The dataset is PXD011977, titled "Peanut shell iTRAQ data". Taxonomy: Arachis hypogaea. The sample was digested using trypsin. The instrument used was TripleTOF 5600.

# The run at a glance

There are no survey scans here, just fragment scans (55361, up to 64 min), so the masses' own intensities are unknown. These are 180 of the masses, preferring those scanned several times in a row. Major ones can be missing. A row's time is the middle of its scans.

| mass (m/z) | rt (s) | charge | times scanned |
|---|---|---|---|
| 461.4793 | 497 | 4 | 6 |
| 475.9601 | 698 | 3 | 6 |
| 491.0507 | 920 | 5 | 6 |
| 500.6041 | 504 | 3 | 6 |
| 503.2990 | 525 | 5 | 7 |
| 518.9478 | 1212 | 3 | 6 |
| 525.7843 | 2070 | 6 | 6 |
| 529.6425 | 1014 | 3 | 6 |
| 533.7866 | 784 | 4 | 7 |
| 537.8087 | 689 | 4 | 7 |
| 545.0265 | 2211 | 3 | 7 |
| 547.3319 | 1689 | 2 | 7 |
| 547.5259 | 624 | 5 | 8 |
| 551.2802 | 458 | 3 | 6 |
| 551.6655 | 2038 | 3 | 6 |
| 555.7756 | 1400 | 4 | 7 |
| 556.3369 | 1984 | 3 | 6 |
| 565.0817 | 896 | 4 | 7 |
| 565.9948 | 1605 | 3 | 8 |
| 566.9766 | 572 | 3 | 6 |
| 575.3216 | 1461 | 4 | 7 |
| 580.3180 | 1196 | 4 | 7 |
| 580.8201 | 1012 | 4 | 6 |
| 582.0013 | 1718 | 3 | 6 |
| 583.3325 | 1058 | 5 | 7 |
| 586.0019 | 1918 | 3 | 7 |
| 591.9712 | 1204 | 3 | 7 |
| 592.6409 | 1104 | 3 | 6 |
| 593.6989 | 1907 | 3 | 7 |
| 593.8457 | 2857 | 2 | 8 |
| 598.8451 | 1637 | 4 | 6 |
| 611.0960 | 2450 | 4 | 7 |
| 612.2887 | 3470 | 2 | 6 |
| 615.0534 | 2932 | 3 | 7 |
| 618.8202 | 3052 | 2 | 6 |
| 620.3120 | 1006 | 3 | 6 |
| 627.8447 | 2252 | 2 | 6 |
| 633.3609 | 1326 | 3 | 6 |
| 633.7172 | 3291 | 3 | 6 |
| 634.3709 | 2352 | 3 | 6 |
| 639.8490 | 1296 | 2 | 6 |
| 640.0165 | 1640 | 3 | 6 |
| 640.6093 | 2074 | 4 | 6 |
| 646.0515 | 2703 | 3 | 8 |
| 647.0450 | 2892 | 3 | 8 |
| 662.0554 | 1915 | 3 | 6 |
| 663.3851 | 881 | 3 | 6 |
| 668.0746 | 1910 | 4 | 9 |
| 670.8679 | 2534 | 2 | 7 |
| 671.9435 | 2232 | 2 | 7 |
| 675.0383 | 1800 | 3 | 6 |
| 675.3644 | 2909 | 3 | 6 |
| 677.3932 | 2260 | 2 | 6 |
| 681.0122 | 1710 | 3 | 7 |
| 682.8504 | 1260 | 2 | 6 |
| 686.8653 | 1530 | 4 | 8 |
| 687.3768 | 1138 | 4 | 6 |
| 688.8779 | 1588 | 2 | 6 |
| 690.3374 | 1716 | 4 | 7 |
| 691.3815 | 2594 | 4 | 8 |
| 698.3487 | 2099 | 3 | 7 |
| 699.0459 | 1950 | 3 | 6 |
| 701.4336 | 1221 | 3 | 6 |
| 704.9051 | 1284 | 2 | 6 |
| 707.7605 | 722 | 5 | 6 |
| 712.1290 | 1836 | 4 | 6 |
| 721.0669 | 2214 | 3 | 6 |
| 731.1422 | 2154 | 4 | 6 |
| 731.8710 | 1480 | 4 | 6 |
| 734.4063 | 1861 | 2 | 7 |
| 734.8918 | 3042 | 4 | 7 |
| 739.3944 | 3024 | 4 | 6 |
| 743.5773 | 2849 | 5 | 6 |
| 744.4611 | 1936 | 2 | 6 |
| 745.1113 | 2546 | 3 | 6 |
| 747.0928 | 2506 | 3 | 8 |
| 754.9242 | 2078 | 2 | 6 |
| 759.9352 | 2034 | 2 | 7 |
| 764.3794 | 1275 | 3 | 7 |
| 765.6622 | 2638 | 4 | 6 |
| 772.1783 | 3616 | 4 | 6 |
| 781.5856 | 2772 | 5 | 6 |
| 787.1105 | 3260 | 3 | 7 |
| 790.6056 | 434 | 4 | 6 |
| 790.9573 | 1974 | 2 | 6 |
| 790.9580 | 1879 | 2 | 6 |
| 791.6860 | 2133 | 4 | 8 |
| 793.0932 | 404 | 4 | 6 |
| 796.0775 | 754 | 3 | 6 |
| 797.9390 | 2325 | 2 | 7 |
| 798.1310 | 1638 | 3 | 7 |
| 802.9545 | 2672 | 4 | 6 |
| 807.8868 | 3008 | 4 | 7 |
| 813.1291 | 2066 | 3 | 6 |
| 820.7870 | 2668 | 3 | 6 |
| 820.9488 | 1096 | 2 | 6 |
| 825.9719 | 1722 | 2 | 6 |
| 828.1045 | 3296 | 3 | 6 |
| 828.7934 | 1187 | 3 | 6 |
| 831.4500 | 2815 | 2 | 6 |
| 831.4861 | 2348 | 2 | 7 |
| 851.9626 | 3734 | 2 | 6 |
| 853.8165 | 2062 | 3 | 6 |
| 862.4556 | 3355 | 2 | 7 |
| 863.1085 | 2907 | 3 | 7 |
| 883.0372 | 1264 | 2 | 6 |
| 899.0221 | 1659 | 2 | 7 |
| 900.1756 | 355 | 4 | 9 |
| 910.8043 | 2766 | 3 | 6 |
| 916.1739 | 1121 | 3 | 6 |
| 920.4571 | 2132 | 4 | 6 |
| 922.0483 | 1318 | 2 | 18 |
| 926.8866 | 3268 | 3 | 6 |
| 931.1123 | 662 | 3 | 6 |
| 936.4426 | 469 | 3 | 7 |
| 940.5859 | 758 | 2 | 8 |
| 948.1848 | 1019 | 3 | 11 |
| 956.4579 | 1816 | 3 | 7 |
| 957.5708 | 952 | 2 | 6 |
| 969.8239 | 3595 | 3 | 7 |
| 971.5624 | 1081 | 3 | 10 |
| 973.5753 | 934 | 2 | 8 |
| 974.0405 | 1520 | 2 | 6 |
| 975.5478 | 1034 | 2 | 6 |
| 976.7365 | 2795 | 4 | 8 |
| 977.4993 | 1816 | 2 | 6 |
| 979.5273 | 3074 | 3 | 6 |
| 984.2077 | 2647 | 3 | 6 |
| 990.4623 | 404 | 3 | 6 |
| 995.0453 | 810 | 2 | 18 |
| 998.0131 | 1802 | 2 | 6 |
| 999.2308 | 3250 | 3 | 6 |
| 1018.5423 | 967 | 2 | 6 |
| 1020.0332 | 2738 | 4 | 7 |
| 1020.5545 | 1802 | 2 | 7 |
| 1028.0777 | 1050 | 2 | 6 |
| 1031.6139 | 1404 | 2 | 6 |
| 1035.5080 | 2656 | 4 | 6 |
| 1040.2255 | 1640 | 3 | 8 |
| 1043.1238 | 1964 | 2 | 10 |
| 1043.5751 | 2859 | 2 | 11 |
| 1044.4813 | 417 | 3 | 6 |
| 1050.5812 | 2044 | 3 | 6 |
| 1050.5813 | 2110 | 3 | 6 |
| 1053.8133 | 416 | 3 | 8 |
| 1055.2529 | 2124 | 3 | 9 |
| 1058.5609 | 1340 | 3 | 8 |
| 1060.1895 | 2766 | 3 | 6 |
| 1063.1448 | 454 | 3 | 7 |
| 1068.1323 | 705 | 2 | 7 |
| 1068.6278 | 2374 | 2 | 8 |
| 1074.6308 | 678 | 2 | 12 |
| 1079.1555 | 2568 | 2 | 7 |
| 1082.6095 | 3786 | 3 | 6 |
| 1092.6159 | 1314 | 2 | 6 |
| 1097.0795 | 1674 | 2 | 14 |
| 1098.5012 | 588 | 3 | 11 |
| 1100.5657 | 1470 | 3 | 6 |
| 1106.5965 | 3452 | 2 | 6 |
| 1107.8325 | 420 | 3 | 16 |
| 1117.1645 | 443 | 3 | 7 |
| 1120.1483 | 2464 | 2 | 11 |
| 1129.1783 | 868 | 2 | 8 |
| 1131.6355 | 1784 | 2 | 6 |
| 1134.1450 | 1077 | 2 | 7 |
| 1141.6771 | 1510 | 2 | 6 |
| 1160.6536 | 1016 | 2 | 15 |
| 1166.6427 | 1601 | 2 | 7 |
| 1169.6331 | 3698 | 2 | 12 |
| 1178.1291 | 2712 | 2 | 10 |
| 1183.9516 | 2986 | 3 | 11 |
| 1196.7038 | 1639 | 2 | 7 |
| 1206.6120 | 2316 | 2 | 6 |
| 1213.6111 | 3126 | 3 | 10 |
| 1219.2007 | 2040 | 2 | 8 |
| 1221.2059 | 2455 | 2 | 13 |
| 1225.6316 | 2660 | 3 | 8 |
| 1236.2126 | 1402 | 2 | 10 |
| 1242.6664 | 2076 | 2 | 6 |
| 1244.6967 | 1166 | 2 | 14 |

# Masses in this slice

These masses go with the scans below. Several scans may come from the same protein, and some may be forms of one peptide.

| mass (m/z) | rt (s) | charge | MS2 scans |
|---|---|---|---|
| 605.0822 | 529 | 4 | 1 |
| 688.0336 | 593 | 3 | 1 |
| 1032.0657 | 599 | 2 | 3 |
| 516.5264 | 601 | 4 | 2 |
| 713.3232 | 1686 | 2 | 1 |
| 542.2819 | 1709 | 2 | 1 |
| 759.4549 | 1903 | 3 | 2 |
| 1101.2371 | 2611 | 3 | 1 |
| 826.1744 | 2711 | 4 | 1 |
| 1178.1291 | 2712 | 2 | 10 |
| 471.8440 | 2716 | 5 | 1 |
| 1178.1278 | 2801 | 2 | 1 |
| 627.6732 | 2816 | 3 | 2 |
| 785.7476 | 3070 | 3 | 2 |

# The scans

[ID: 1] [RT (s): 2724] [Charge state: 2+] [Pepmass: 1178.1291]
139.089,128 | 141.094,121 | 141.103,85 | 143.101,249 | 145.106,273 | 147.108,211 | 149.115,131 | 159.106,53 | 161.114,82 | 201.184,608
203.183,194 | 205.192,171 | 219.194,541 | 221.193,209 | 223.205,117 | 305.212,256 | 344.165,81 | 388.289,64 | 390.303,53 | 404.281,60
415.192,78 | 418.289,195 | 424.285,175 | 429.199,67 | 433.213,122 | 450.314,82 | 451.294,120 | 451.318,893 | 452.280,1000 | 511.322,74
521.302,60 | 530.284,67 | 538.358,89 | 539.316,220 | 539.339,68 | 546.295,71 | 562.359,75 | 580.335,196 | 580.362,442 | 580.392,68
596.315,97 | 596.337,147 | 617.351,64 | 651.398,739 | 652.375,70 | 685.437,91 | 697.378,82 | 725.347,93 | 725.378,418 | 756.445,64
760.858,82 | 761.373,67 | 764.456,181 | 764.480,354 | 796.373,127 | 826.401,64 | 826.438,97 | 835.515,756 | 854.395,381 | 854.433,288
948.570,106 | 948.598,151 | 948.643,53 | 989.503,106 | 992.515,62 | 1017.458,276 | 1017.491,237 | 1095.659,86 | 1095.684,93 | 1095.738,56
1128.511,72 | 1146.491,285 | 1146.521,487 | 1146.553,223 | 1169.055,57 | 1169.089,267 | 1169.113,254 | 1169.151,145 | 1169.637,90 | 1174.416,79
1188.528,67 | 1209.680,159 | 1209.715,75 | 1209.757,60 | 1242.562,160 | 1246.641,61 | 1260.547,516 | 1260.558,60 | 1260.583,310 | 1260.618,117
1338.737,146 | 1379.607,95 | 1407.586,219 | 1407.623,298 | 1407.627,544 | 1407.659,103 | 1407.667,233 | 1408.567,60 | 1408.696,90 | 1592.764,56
Peak identities: 451.318: y1; 580.362: y2; 651.398: y3; 764.480: y4; 835.515: y5; 948.598: y6; 1095.684: y7; 1209.715: y8; 1338.737: y9; 452.280: b1; 539.316: b2; 596.337: b3; 725.378: b4; 854.433: b5; 1017.491: b6; 1146.521: b7; 1260.558: b8; 1407.627: b9; 562.359: y2-18; 539.339: y7-18^2+; 521.302: b2-18; 1128.511: b7-18; 1242.562: b8-18; 424.285: a1; 511.322: a2; 697.378: a4; 1169.113: precursor-18^2+; 305.212: intact tag
Sequence: [iTRAQ8plex]-FSGEEYENFIALAEK[iTRAQ8plex] (prob. 99%)

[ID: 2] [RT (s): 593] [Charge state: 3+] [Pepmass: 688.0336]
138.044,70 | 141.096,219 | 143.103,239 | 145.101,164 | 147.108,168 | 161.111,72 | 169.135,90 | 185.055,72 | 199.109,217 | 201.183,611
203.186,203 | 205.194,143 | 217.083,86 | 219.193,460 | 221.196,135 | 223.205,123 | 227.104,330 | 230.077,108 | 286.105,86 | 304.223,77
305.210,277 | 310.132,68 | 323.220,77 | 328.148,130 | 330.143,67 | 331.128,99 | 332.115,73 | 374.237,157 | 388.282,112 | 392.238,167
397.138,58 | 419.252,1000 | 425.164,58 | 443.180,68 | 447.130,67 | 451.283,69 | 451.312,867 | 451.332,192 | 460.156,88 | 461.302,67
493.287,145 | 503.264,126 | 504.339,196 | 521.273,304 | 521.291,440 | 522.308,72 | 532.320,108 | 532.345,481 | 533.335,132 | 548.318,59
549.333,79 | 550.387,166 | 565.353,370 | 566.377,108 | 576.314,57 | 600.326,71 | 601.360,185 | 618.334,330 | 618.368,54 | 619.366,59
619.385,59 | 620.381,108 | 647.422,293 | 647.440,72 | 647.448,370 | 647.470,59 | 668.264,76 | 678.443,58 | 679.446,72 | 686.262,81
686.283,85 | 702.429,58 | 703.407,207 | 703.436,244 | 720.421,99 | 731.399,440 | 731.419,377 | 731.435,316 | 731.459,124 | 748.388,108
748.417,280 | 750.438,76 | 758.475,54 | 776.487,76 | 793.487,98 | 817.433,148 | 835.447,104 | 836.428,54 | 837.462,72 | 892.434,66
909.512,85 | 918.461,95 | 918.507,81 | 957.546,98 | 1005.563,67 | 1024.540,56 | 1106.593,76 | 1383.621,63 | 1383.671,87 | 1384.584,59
Peak identities: 451.312: y1; 550.387: y2; 647.440: y3; 776.487: y4; 392.238: b1; 521.291: b2; 618.334: b3; 731.419: b4; 758.475: y4-18; 600.326: b3-18; 493.287: a2; 305.210: intact tag
Sequence: [iTRAQ8plex]-SEPIPETNNEPVK[iTRAQ8plex] (prob. 99%)

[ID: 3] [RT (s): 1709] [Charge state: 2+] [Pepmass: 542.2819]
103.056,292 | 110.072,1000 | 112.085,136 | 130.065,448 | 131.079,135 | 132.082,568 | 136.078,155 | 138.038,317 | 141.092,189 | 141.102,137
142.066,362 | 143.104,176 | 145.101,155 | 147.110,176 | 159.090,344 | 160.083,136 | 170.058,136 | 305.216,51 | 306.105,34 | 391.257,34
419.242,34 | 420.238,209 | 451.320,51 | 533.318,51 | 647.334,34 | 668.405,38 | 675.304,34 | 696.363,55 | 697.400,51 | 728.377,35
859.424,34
Peak identities: no ion series assigned
Sequence: no confident match

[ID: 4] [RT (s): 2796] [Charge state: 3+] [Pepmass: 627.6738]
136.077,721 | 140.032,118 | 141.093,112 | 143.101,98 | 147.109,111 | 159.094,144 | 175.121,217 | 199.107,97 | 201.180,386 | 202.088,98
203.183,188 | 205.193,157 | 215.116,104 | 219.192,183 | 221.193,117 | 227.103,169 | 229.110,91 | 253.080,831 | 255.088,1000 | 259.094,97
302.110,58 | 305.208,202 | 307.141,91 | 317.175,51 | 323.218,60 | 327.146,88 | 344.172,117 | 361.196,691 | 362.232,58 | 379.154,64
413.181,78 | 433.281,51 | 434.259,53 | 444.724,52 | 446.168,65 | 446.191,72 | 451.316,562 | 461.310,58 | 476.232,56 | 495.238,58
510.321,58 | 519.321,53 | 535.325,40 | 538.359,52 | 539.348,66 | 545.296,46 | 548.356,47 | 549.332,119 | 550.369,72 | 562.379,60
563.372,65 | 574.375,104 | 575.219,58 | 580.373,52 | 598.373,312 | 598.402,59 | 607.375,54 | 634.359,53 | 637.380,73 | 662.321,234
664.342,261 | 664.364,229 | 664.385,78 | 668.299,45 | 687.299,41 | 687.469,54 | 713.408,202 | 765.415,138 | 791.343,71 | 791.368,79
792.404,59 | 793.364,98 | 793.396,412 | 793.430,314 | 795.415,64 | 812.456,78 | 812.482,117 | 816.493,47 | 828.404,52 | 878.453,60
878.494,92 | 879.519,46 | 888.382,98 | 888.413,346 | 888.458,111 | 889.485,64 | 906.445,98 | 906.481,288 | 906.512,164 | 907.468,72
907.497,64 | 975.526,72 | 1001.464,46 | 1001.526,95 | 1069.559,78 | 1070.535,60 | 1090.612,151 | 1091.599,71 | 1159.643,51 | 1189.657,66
Peak identities: 451.316: y1; 598.373: y2; 713.408: y3; 812.482: y4; 975.526: y5; 549.332: b2; 664.364: b3; 793.396: b4; 906.481: b5; 1069.559: b6; 580.373: y2-18; 888.458: b5-18; 136.077: immonium Y; 305.208: intact tag
Sequence: [iTRAQ8plex]-PFDELYVDFK[iTRAQ8plex] (prob. 99%)

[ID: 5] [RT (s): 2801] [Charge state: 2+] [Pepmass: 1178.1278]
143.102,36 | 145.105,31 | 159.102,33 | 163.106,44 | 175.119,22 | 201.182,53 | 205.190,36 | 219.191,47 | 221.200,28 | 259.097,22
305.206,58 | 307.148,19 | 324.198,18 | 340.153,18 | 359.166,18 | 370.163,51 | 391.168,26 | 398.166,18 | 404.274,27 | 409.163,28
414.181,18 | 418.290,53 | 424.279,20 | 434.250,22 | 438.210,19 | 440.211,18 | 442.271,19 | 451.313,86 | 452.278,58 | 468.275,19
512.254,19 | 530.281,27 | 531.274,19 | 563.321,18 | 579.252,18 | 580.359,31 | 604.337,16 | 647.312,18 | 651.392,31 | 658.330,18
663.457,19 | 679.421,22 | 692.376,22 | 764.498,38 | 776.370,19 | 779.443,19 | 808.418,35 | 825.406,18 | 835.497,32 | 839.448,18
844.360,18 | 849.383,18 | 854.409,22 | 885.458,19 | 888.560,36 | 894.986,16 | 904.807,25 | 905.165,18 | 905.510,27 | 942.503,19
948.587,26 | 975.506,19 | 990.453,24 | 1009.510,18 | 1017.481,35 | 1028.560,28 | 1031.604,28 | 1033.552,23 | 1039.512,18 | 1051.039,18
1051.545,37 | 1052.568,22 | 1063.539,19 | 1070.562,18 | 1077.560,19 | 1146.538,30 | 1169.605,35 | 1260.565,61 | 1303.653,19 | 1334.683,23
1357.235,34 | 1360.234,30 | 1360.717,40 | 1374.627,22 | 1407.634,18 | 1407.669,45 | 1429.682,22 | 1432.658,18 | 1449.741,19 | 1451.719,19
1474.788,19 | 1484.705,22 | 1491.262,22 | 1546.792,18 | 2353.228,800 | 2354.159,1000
The same precursor as scan 1. The peaks in common include scan 1's b6, b7, b8, b9, y1, y2, y3 and y6.
Peak identities: 451.313: y1; 580.359: y2; 651.392: y3; 948.587: y6; 452.278: b1; 854.409: b5; 1017.481: b6; 1146.538: b7; 1260.565: b8; 1407.634: b9; 563.321: y2-17; 424.279: a1; 1169.605: precursor-17^2+
Sequence: [iTRAQ8plex]-FSGEEYENFIALAEK[iTRAQ8plex] (prob. 90%)

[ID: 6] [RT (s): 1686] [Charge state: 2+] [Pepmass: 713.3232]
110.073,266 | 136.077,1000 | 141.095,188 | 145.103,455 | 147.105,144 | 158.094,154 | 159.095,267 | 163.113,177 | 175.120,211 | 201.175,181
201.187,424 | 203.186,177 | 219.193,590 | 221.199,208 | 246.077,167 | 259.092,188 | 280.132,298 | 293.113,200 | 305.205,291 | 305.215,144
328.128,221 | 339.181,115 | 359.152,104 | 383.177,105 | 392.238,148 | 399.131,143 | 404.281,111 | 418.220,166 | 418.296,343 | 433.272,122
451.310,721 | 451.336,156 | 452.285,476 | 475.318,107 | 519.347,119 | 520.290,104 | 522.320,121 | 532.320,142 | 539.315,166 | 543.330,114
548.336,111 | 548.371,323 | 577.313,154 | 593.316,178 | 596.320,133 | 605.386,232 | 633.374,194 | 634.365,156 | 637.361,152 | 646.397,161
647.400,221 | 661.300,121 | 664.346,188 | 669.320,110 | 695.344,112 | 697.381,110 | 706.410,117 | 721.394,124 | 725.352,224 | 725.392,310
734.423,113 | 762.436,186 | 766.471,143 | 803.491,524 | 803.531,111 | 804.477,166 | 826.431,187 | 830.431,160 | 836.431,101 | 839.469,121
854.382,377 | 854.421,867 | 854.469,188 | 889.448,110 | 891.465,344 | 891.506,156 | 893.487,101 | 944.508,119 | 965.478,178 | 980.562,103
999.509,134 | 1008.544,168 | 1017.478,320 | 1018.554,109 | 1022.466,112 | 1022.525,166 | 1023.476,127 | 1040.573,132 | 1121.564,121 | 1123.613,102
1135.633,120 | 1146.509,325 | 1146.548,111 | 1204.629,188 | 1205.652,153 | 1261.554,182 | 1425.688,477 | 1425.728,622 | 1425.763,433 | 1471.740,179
Peak identities: 280.132: y2; 452.285: b1; 539.315: b2; 854.421: b5; 1017.478: b6; 1146.509: b7; 826.431: a5; 136.077: immonium Y; 305.215: intact tag
Sequence: [iTRAQ8plex]-FSGEEYENF (prob. 50%); or something else (prob. 50%)

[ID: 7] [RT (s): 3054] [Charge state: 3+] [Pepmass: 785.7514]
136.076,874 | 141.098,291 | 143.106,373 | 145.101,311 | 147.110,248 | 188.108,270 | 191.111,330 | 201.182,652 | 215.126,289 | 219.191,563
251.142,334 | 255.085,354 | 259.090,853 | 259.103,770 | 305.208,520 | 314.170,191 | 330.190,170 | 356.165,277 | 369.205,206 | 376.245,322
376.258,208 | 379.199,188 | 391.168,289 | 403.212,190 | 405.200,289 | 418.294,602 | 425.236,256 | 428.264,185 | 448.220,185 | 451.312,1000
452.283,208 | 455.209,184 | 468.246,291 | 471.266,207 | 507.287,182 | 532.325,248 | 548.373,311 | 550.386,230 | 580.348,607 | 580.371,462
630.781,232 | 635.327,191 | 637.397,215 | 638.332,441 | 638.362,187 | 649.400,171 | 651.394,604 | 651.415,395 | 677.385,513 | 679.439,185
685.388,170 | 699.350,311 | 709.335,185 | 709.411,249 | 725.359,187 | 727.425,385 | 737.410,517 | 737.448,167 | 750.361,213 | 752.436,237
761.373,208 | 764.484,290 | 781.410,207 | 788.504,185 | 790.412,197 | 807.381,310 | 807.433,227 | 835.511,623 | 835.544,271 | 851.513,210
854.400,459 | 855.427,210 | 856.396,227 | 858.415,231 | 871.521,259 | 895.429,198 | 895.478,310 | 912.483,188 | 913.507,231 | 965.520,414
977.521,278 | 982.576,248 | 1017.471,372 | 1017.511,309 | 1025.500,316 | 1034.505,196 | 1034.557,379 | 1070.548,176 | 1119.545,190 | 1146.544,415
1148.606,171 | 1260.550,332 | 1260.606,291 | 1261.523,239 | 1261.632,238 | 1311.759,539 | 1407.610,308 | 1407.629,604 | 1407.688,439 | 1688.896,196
The same neutral mass as scan 5, at another charge, but 4 min later. Shared peaks include scan 5's b5, b6, b7, b8, b9, y1, y2 and y3.
Peak identities: 451.312: y1; 580.371: y2; 651.394: y3; 764.484: y4; 835.511: y5; 452.283: b1; 725.359: b4; 854.400: b5; 1017.471: b6; 1146.544: b7; 1260.550: b8; 1407.629: b9; 807.433: y11-17^2+; 136.076: immonium Y
Sequence: [iTRAQ8plex]-FSGEEYENFIALAEK[iTRAQ8plex] (prob. 99%)

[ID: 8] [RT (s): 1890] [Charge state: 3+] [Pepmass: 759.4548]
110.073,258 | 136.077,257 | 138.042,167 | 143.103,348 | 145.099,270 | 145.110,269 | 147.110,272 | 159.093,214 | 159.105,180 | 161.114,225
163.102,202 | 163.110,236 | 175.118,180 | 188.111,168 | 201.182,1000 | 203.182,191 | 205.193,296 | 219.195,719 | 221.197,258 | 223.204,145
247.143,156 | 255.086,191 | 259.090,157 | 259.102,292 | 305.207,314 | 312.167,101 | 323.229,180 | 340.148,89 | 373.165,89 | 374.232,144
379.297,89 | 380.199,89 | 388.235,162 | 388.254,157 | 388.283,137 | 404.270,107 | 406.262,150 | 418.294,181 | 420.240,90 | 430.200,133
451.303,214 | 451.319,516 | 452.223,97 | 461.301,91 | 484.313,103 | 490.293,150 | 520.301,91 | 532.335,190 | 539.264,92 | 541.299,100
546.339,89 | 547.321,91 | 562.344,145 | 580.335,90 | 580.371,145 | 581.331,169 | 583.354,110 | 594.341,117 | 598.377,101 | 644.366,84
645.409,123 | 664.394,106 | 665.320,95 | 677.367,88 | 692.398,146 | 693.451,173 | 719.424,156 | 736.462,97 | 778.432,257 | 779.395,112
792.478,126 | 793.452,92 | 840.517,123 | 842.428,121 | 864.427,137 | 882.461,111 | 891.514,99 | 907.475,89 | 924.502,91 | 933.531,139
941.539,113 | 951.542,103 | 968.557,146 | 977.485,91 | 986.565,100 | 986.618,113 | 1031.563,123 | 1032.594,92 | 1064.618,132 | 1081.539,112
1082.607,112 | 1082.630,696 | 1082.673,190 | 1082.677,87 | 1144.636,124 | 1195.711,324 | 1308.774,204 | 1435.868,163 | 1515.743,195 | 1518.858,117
Peak identities: 451.319: y1; 580.371: y2; 693.451: y3; 840.517: y4; 968.557: y5; 406.262: b1; 484.313: b3^2+; 1082.630: b4; 1195.711: b5; 1308.774: b6; 792.478: b8^2+; 562.344: y2-18; 951.542: y5-17; 532.335: y6-18^2+; 1064.618: b4-18
Sequence: [iTRAQ8plex]-TK[iTRAQ8plex]EDIIQFIEK[iTRAQ8plex] (prob. 99%)

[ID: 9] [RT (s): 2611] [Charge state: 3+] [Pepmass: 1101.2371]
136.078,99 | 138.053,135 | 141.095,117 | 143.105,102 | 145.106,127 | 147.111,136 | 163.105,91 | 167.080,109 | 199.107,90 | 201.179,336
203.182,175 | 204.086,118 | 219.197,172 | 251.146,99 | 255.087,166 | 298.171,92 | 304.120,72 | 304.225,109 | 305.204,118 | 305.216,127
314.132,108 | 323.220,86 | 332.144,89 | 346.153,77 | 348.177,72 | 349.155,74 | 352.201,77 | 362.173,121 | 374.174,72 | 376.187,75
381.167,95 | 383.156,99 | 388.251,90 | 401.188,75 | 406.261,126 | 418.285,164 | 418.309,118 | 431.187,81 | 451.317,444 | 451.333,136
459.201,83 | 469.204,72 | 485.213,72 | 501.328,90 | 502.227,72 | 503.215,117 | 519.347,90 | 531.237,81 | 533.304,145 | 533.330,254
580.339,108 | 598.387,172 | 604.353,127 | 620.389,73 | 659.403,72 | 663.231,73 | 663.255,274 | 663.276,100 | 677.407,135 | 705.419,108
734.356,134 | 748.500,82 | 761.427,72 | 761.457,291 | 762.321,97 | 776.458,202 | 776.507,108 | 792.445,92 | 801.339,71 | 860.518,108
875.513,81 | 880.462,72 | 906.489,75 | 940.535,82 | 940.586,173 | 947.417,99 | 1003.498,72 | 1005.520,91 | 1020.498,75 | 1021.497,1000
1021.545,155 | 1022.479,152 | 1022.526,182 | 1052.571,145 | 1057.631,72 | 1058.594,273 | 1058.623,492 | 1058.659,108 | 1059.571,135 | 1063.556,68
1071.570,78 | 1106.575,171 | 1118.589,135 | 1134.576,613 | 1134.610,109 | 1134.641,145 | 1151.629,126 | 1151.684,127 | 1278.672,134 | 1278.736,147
Peak identities: 451.317: y1; 598.387: y2; 761.457: y3; 860.518: y4; 1058.623: y6; 533.330: b2; 604.353: b3; 705.419: b4; 792.445: b5; 906.489: b6; 1021.497: b7; 1134.610: b8; 1003.498: b7-18; 349.155: internal QGY; 362.173: internal FDV; 136.078: immonium Y; 305.216: intact tag
Sequence: [iTRAQ8plex]-LDATSNDIPSESFDVQGYPTVYFK[iTRAQ8plex] (prob. 99%)

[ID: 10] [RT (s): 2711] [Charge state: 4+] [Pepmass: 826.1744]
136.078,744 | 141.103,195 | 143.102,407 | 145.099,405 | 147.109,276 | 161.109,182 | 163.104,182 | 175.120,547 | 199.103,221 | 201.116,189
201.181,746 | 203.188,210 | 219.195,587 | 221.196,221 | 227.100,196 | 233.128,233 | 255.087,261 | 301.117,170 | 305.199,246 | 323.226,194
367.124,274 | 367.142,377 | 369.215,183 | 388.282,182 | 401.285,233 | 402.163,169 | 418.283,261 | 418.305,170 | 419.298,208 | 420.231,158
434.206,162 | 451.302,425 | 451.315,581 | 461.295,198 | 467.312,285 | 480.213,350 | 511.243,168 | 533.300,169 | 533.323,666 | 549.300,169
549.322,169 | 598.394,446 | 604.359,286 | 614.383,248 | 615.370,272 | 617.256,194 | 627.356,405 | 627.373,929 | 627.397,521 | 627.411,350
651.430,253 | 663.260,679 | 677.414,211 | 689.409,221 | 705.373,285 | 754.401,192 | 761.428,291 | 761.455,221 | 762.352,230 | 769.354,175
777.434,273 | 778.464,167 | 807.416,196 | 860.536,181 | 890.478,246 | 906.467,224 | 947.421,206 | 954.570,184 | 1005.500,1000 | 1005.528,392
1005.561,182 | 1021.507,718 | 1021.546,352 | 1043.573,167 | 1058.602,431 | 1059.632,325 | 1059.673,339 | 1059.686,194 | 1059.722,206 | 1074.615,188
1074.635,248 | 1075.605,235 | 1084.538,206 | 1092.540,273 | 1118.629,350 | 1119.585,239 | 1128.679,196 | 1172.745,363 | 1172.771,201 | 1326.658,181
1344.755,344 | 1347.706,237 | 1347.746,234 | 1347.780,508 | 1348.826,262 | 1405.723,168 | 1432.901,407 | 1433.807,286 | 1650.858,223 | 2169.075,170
The same neutral mass as scan 9, in a different charge state, but 2 min later. The peaks in common include that scan's b2, b3, b7, y1, y2, y3 and y6.
Peak identities: 451.315: y1; 598.394: y2; 761.455: y3; 1058.602: y6; 1084.538: y16^2+; 533.323: b2; 604.359: b3; 906.467: b6; 1021.507: b7; 136.078: immonium Y
Sequence: [iTRAQ8plex]-LDATSNDIPSESFDVQGYPTVYFK[iTRAQ8plex] (prob. 90%)

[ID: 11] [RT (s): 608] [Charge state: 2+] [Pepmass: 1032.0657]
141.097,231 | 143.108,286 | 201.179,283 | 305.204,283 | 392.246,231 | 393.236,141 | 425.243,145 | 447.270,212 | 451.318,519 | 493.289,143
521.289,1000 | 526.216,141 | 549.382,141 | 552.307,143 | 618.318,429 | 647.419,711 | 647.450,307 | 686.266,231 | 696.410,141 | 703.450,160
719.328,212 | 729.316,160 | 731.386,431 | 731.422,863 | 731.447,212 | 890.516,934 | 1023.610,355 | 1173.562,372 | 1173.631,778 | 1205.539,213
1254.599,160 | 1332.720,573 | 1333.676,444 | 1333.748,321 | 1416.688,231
Relative to scan 2, the neutral mass is about 1.04 Da heavier. Recurring here: that scan's b1, b2, b4, y1 and y3.
Peak identities: 451.318: y1; 647.450: y3; 890.516: y5; 618.318: y8^2+; 1332.720: y9; 392.246: b1; 521.289: b2; 731.422: b4; 1416.688: b10; 493.289: a2; 686.266: internal PETN[Deamidated]NE
Sequence: [iTRAQ8plex]-SEPIPETN[Deamidated]NEPVK[iTRAQ8plex] (prob. 95%)

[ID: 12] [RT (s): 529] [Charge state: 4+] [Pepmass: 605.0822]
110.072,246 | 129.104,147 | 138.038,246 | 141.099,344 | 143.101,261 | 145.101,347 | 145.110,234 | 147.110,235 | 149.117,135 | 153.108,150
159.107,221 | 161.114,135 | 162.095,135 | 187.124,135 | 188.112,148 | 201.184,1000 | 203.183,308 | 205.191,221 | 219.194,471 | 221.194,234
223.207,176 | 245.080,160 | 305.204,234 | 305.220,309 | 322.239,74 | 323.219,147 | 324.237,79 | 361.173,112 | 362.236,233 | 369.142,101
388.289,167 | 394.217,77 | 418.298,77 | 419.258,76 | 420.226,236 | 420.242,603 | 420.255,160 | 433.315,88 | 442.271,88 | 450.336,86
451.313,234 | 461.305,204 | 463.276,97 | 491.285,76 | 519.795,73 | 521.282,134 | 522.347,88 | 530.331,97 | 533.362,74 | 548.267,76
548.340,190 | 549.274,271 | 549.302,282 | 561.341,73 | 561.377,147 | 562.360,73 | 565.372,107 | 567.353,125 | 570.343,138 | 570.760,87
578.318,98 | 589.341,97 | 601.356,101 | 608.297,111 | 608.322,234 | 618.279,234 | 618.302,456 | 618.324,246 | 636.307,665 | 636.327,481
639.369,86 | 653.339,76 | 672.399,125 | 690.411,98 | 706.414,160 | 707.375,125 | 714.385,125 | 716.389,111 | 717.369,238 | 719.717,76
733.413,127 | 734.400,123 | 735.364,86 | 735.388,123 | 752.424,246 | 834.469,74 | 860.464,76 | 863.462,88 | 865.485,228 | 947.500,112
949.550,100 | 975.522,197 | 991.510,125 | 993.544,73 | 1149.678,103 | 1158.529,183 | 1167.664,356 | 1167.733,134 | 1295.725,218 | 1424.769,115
Peak identities: 865.485: y5; 993.544: y6; 420.242: b1; 549.274: b2; 636.307: b3; 735.388: b4; 1167.664: b5; 1295.725: b6; 1424.769: b7; 719.717: b11^3+; 975.522: y6-18; 618.302: b3-18; 717.369: b4-18; 1149.678: b5-18; 639.369: b6-18^2+; 521.282: a2; 608.322: a3
Sequence: [iTRAQ8plex]-DESVK[iTRAQ8plex]QEQGK[iTRAQ8plex]DEL (prob. 99%)

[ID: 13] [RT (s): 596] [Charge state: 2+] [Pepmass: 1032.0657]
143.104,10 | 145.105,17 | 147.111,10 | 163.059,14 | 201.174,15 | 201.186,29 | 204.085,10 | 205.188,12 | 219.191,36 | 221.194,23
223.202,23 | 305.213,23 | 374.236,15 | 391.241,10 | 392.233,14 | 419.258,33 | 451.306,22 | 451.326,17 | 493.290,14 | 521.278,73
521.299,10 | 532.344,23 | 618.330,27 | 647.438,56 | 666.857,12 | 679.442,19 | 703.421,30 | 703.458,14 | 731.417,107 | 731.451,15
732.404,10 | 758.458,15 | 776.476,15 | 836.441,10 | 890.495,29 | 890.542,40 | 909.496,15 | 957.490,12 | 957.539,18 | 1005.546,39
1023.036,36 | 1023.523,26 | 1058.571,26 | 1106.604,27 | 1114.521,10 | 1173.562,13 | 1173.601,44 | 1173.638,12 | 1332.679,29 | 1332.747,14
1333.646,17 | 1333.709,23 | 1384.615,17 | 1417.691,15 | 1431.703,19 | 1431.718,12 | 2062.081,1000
Same precursor as scan 11 and at about the same time. The peaks in common include scan 11's b2, b4, y1 and y3.
Peak identities: 451.326: y1; 647.438: y3; 776.476: y4; 890.542: y5; 1005.546: y6; 1106.604: y7; 1332.679: y9; 666.857: y9^2+; 836.441: y12^2+; 521.278: b2; 618.330: b3; 731.417: b4; 1058.571: b7; 1173.601: b8; 758.458: y4-18; 493.290: a2; 1023.036: precursor-18^2+; 305.213: intact tag
Sequence: [iTRAQ8plex]-SEPIPETN[Deamidated]NEPVK[iTRAQ8plex] (prob. 90%); or [iTRAQ8plex]-SEPIPETNN[Deamidated]EPVK[iTRAQ8plex] (prob. 5%)
The site of the modification is ambiguous.

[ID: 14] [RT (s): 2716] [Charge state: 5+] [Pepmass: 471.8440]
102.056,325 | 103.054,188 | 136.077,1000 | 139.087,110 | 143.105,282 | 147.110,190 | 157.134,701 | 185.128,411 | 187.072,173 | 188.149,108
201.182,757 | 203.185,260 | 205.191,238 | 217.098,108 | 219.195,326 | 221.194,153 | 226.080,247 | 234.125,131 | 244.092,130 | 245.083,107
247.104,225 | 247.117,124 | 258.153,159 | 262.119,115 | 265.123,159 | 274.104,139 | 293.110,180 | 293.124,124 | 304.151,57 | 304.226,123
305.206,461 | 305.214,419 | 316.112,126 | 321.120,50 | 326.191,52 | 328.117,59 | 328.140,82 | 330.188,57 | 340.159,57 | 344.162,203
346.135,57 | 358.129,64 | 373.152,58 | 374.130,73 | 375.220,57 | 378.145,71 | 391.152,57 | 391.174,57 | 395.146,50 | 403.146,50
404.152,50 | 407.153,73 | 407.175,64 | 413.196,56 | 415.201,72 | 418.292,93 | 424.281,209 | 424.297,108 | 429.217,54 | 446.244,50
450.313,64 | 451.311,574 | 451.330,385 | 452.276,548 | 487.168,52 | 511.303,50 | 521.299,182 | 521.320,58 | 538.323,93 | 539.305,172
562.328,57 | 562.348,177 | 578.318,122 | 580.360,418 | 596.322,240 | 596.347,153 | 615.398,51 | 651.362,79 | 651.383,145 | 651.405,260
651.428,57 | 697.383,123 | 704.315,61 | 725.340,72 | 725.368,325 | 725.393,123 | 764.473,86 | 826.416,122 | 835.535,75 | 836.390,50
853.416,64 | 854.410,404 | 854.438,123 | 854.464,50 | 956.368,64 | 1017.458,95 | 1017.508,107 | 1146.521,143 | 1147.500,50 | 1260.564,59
The same neutral mass as scan 7, at another charge, but 6 min earlier. The peaks in common include that scan's b5, b6, b7, b8, y1, y2, y3 and y4.
Peak identities: 451.311: y1; 580.360: y2; 651.405: y3; 764.473: y4; 835.535: y5; 452.276: b1; 539.305: b2; 596.322: b3; 725.368: b4; 854.410: b5; 1017.458: b6; 1146.521: b7; 1260.564: b8; 562.348: y2-18; 596.347: y8-18^2+; 521.299: b2-18; 578.318: b3-18; 836.390: b5-18; 424.281: a1; 511.303: a2; 826.416: a5; 316.112: internal GEE; 407.153: internal YEN; 136.077: immonium Y
Sequence: [iTRAQ8plex]-FSGEEYENFIALAEK[iTRAQ8plex] (prob. 99%)

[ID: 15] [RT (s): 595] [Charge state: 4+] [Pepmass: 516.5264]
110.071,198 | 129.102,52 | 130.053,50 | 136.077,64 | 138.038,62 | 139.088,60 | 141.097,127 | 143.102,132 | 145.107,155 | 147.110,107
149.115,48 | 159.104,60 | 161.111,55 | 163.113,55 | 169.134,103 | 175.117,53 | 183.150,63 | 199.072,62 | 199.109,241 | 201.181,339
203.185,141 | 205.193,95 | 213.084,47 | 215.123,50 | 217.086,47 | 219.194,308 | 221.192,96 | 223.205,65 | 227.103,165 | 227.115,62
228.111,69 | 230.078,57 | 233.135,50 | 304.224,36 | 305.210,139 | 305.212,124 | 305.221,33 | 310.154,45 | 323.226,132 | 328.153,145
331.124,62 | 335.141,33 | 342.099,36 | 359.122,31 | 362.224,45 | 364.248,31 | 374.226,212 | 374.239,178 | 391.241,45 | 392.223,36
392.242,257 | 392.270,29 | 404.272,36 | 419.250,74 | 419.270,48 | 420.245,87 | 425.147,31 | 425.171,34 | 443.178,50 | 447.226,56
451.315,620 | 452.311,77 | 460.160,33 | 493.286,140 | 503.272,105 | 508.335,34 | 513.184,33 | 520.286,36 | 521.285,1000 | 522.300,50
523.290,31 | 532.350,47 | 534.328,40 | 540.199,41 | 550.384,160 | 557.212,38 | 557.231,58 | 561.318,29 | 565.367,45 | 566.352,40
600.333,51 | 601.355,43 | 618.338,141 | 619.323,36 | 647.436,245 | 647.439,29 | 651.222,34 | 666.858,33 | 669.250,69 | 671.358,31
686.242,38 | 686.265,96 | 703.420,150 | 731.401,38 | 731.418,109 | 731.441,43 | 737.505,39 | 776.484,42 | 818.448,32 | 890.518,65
Peak identities: 451.315: y1; 550.384: y2; 647.439: y3; 776.484: y4; 890.518: y5; 392.242: b1; 521.285: b2; 618.338: b3; 731.418: b4; 503.272: b2-18; 600.333: b3-18; 364.248: a1; 493.286: a2; 305.210: intact tag
Sequence: [iTRAQ8plex]-SEPIPETNNEPVK[iTRAQ8plex] isolated at M+1 (prob. 60%); or [iTRAQ8plex]-SEPIPETN[Deamidated]NEPVK[iTRAQ8plex] (prob. 15%); or [iTRAQ8plex]-SEPIPETNN[Deamidated]EPVK[iTRAQ8plex] (prob. 5%); or something else (prob. 20%)

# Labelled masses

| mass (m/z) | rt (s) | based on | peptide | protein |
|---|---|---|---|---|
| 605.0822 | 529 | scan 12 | [iTRAQ8plex]-DESVK[iTRAQ8plex]QEQGK[iTRAQ8plex]DEL | Protein disulfide-isomerase (A0A445C9Y8) |
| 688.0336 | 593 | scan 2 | [iTRAQ8plex]-SEPIPETNNEPVK[iTRAQ8plex] | Protein disulfide-isomerase (A0A445C9Y8) |
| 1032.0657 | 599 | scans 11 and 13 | [iTRAQ8plex]-SEPIPETN[Deamidated]NEPVK[iTRAQ8plex] | Protein disulfide-isomerase (A0A445C9Y8) |
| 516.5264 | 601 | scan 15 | [iTRAQ8plex]-SEPIPETNNEPVK[iTRAQ8plex] isolated at M+1 (uncertain) | Protein disulfide-isomerase (A0A445C9Y8), if the peptide is right |
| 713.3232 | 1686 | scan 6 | [iTRAQ8plex]-FSGEEYENF (only a guess) | Protein disulfide-isomerase (A0A445C9Y8), if the peptide is right |
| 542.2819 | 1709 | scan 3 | not assigned | - |
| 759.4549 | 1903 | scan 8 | [iTRAQ8plex]-TK[iTRAQ8plex]EDIIQFIEK[iTRAQ8plex] | Protein disulfide-isomerase (A0A445C9Y8) |
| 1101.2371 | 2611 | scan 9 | [iTRAQ8plex]-LDATSNDIPSESFDVQGYPTVYFK[iTRAQ8plex] | Protein disulfide-isomerase (A0A445C9Y8) |
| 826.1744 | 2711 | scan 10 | [iTRAQ8plex]-LDATSNDIPSESFDVQGYPTVYFK[iTRAQ8plex] | Protein disulfide-isomerase (A0A445C9Y8) |
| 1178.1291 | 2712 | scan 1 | [iTRAQ8plex]-FSGEEYENFIALAEK[iTRAQ8plex] | Protein disulfide-isomerase (A0A445C9Y8) |
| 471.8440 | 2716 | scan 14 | [iTRAQ8plex]-FSGEEYENFIALAEK[iTRAQ8plex] | Protein disulfide-isomerase (A0A445C9Y8) |
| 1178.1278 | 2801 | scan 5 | [iTRAQ8plex]-FSGEEYENFIALAEK[iTRAQ8plex] | Protein disulfide-isomerase (A0A445C9Y8) |
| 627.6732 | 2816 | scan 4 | [iTRAQ8plex]-PFDELYVDFK[iTRAQ8plex] | Protein disulfide-isomerase (A0A445C9Y8) |
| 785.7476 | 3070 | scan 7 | [iTRAQ8plex]-FSGEEYENFIALAEK[iTRAQ8plex] | Protein disulfide-isomerase (A0A445C9Y8) |

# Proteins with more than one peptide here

- Scans 1, 2, 4, 5, 7, 8, 9, 10, 11, 12, 13 and 14: 6 peptides of Protein disulfide-isomerase (Ahy_A07g033739, A0A445C9Y8). These scans cover residues 175-189, 222-231, 369-381, 436-459, 473-483 and 497-509 of its 509 residues. Scans 6 and 15 may belong here too.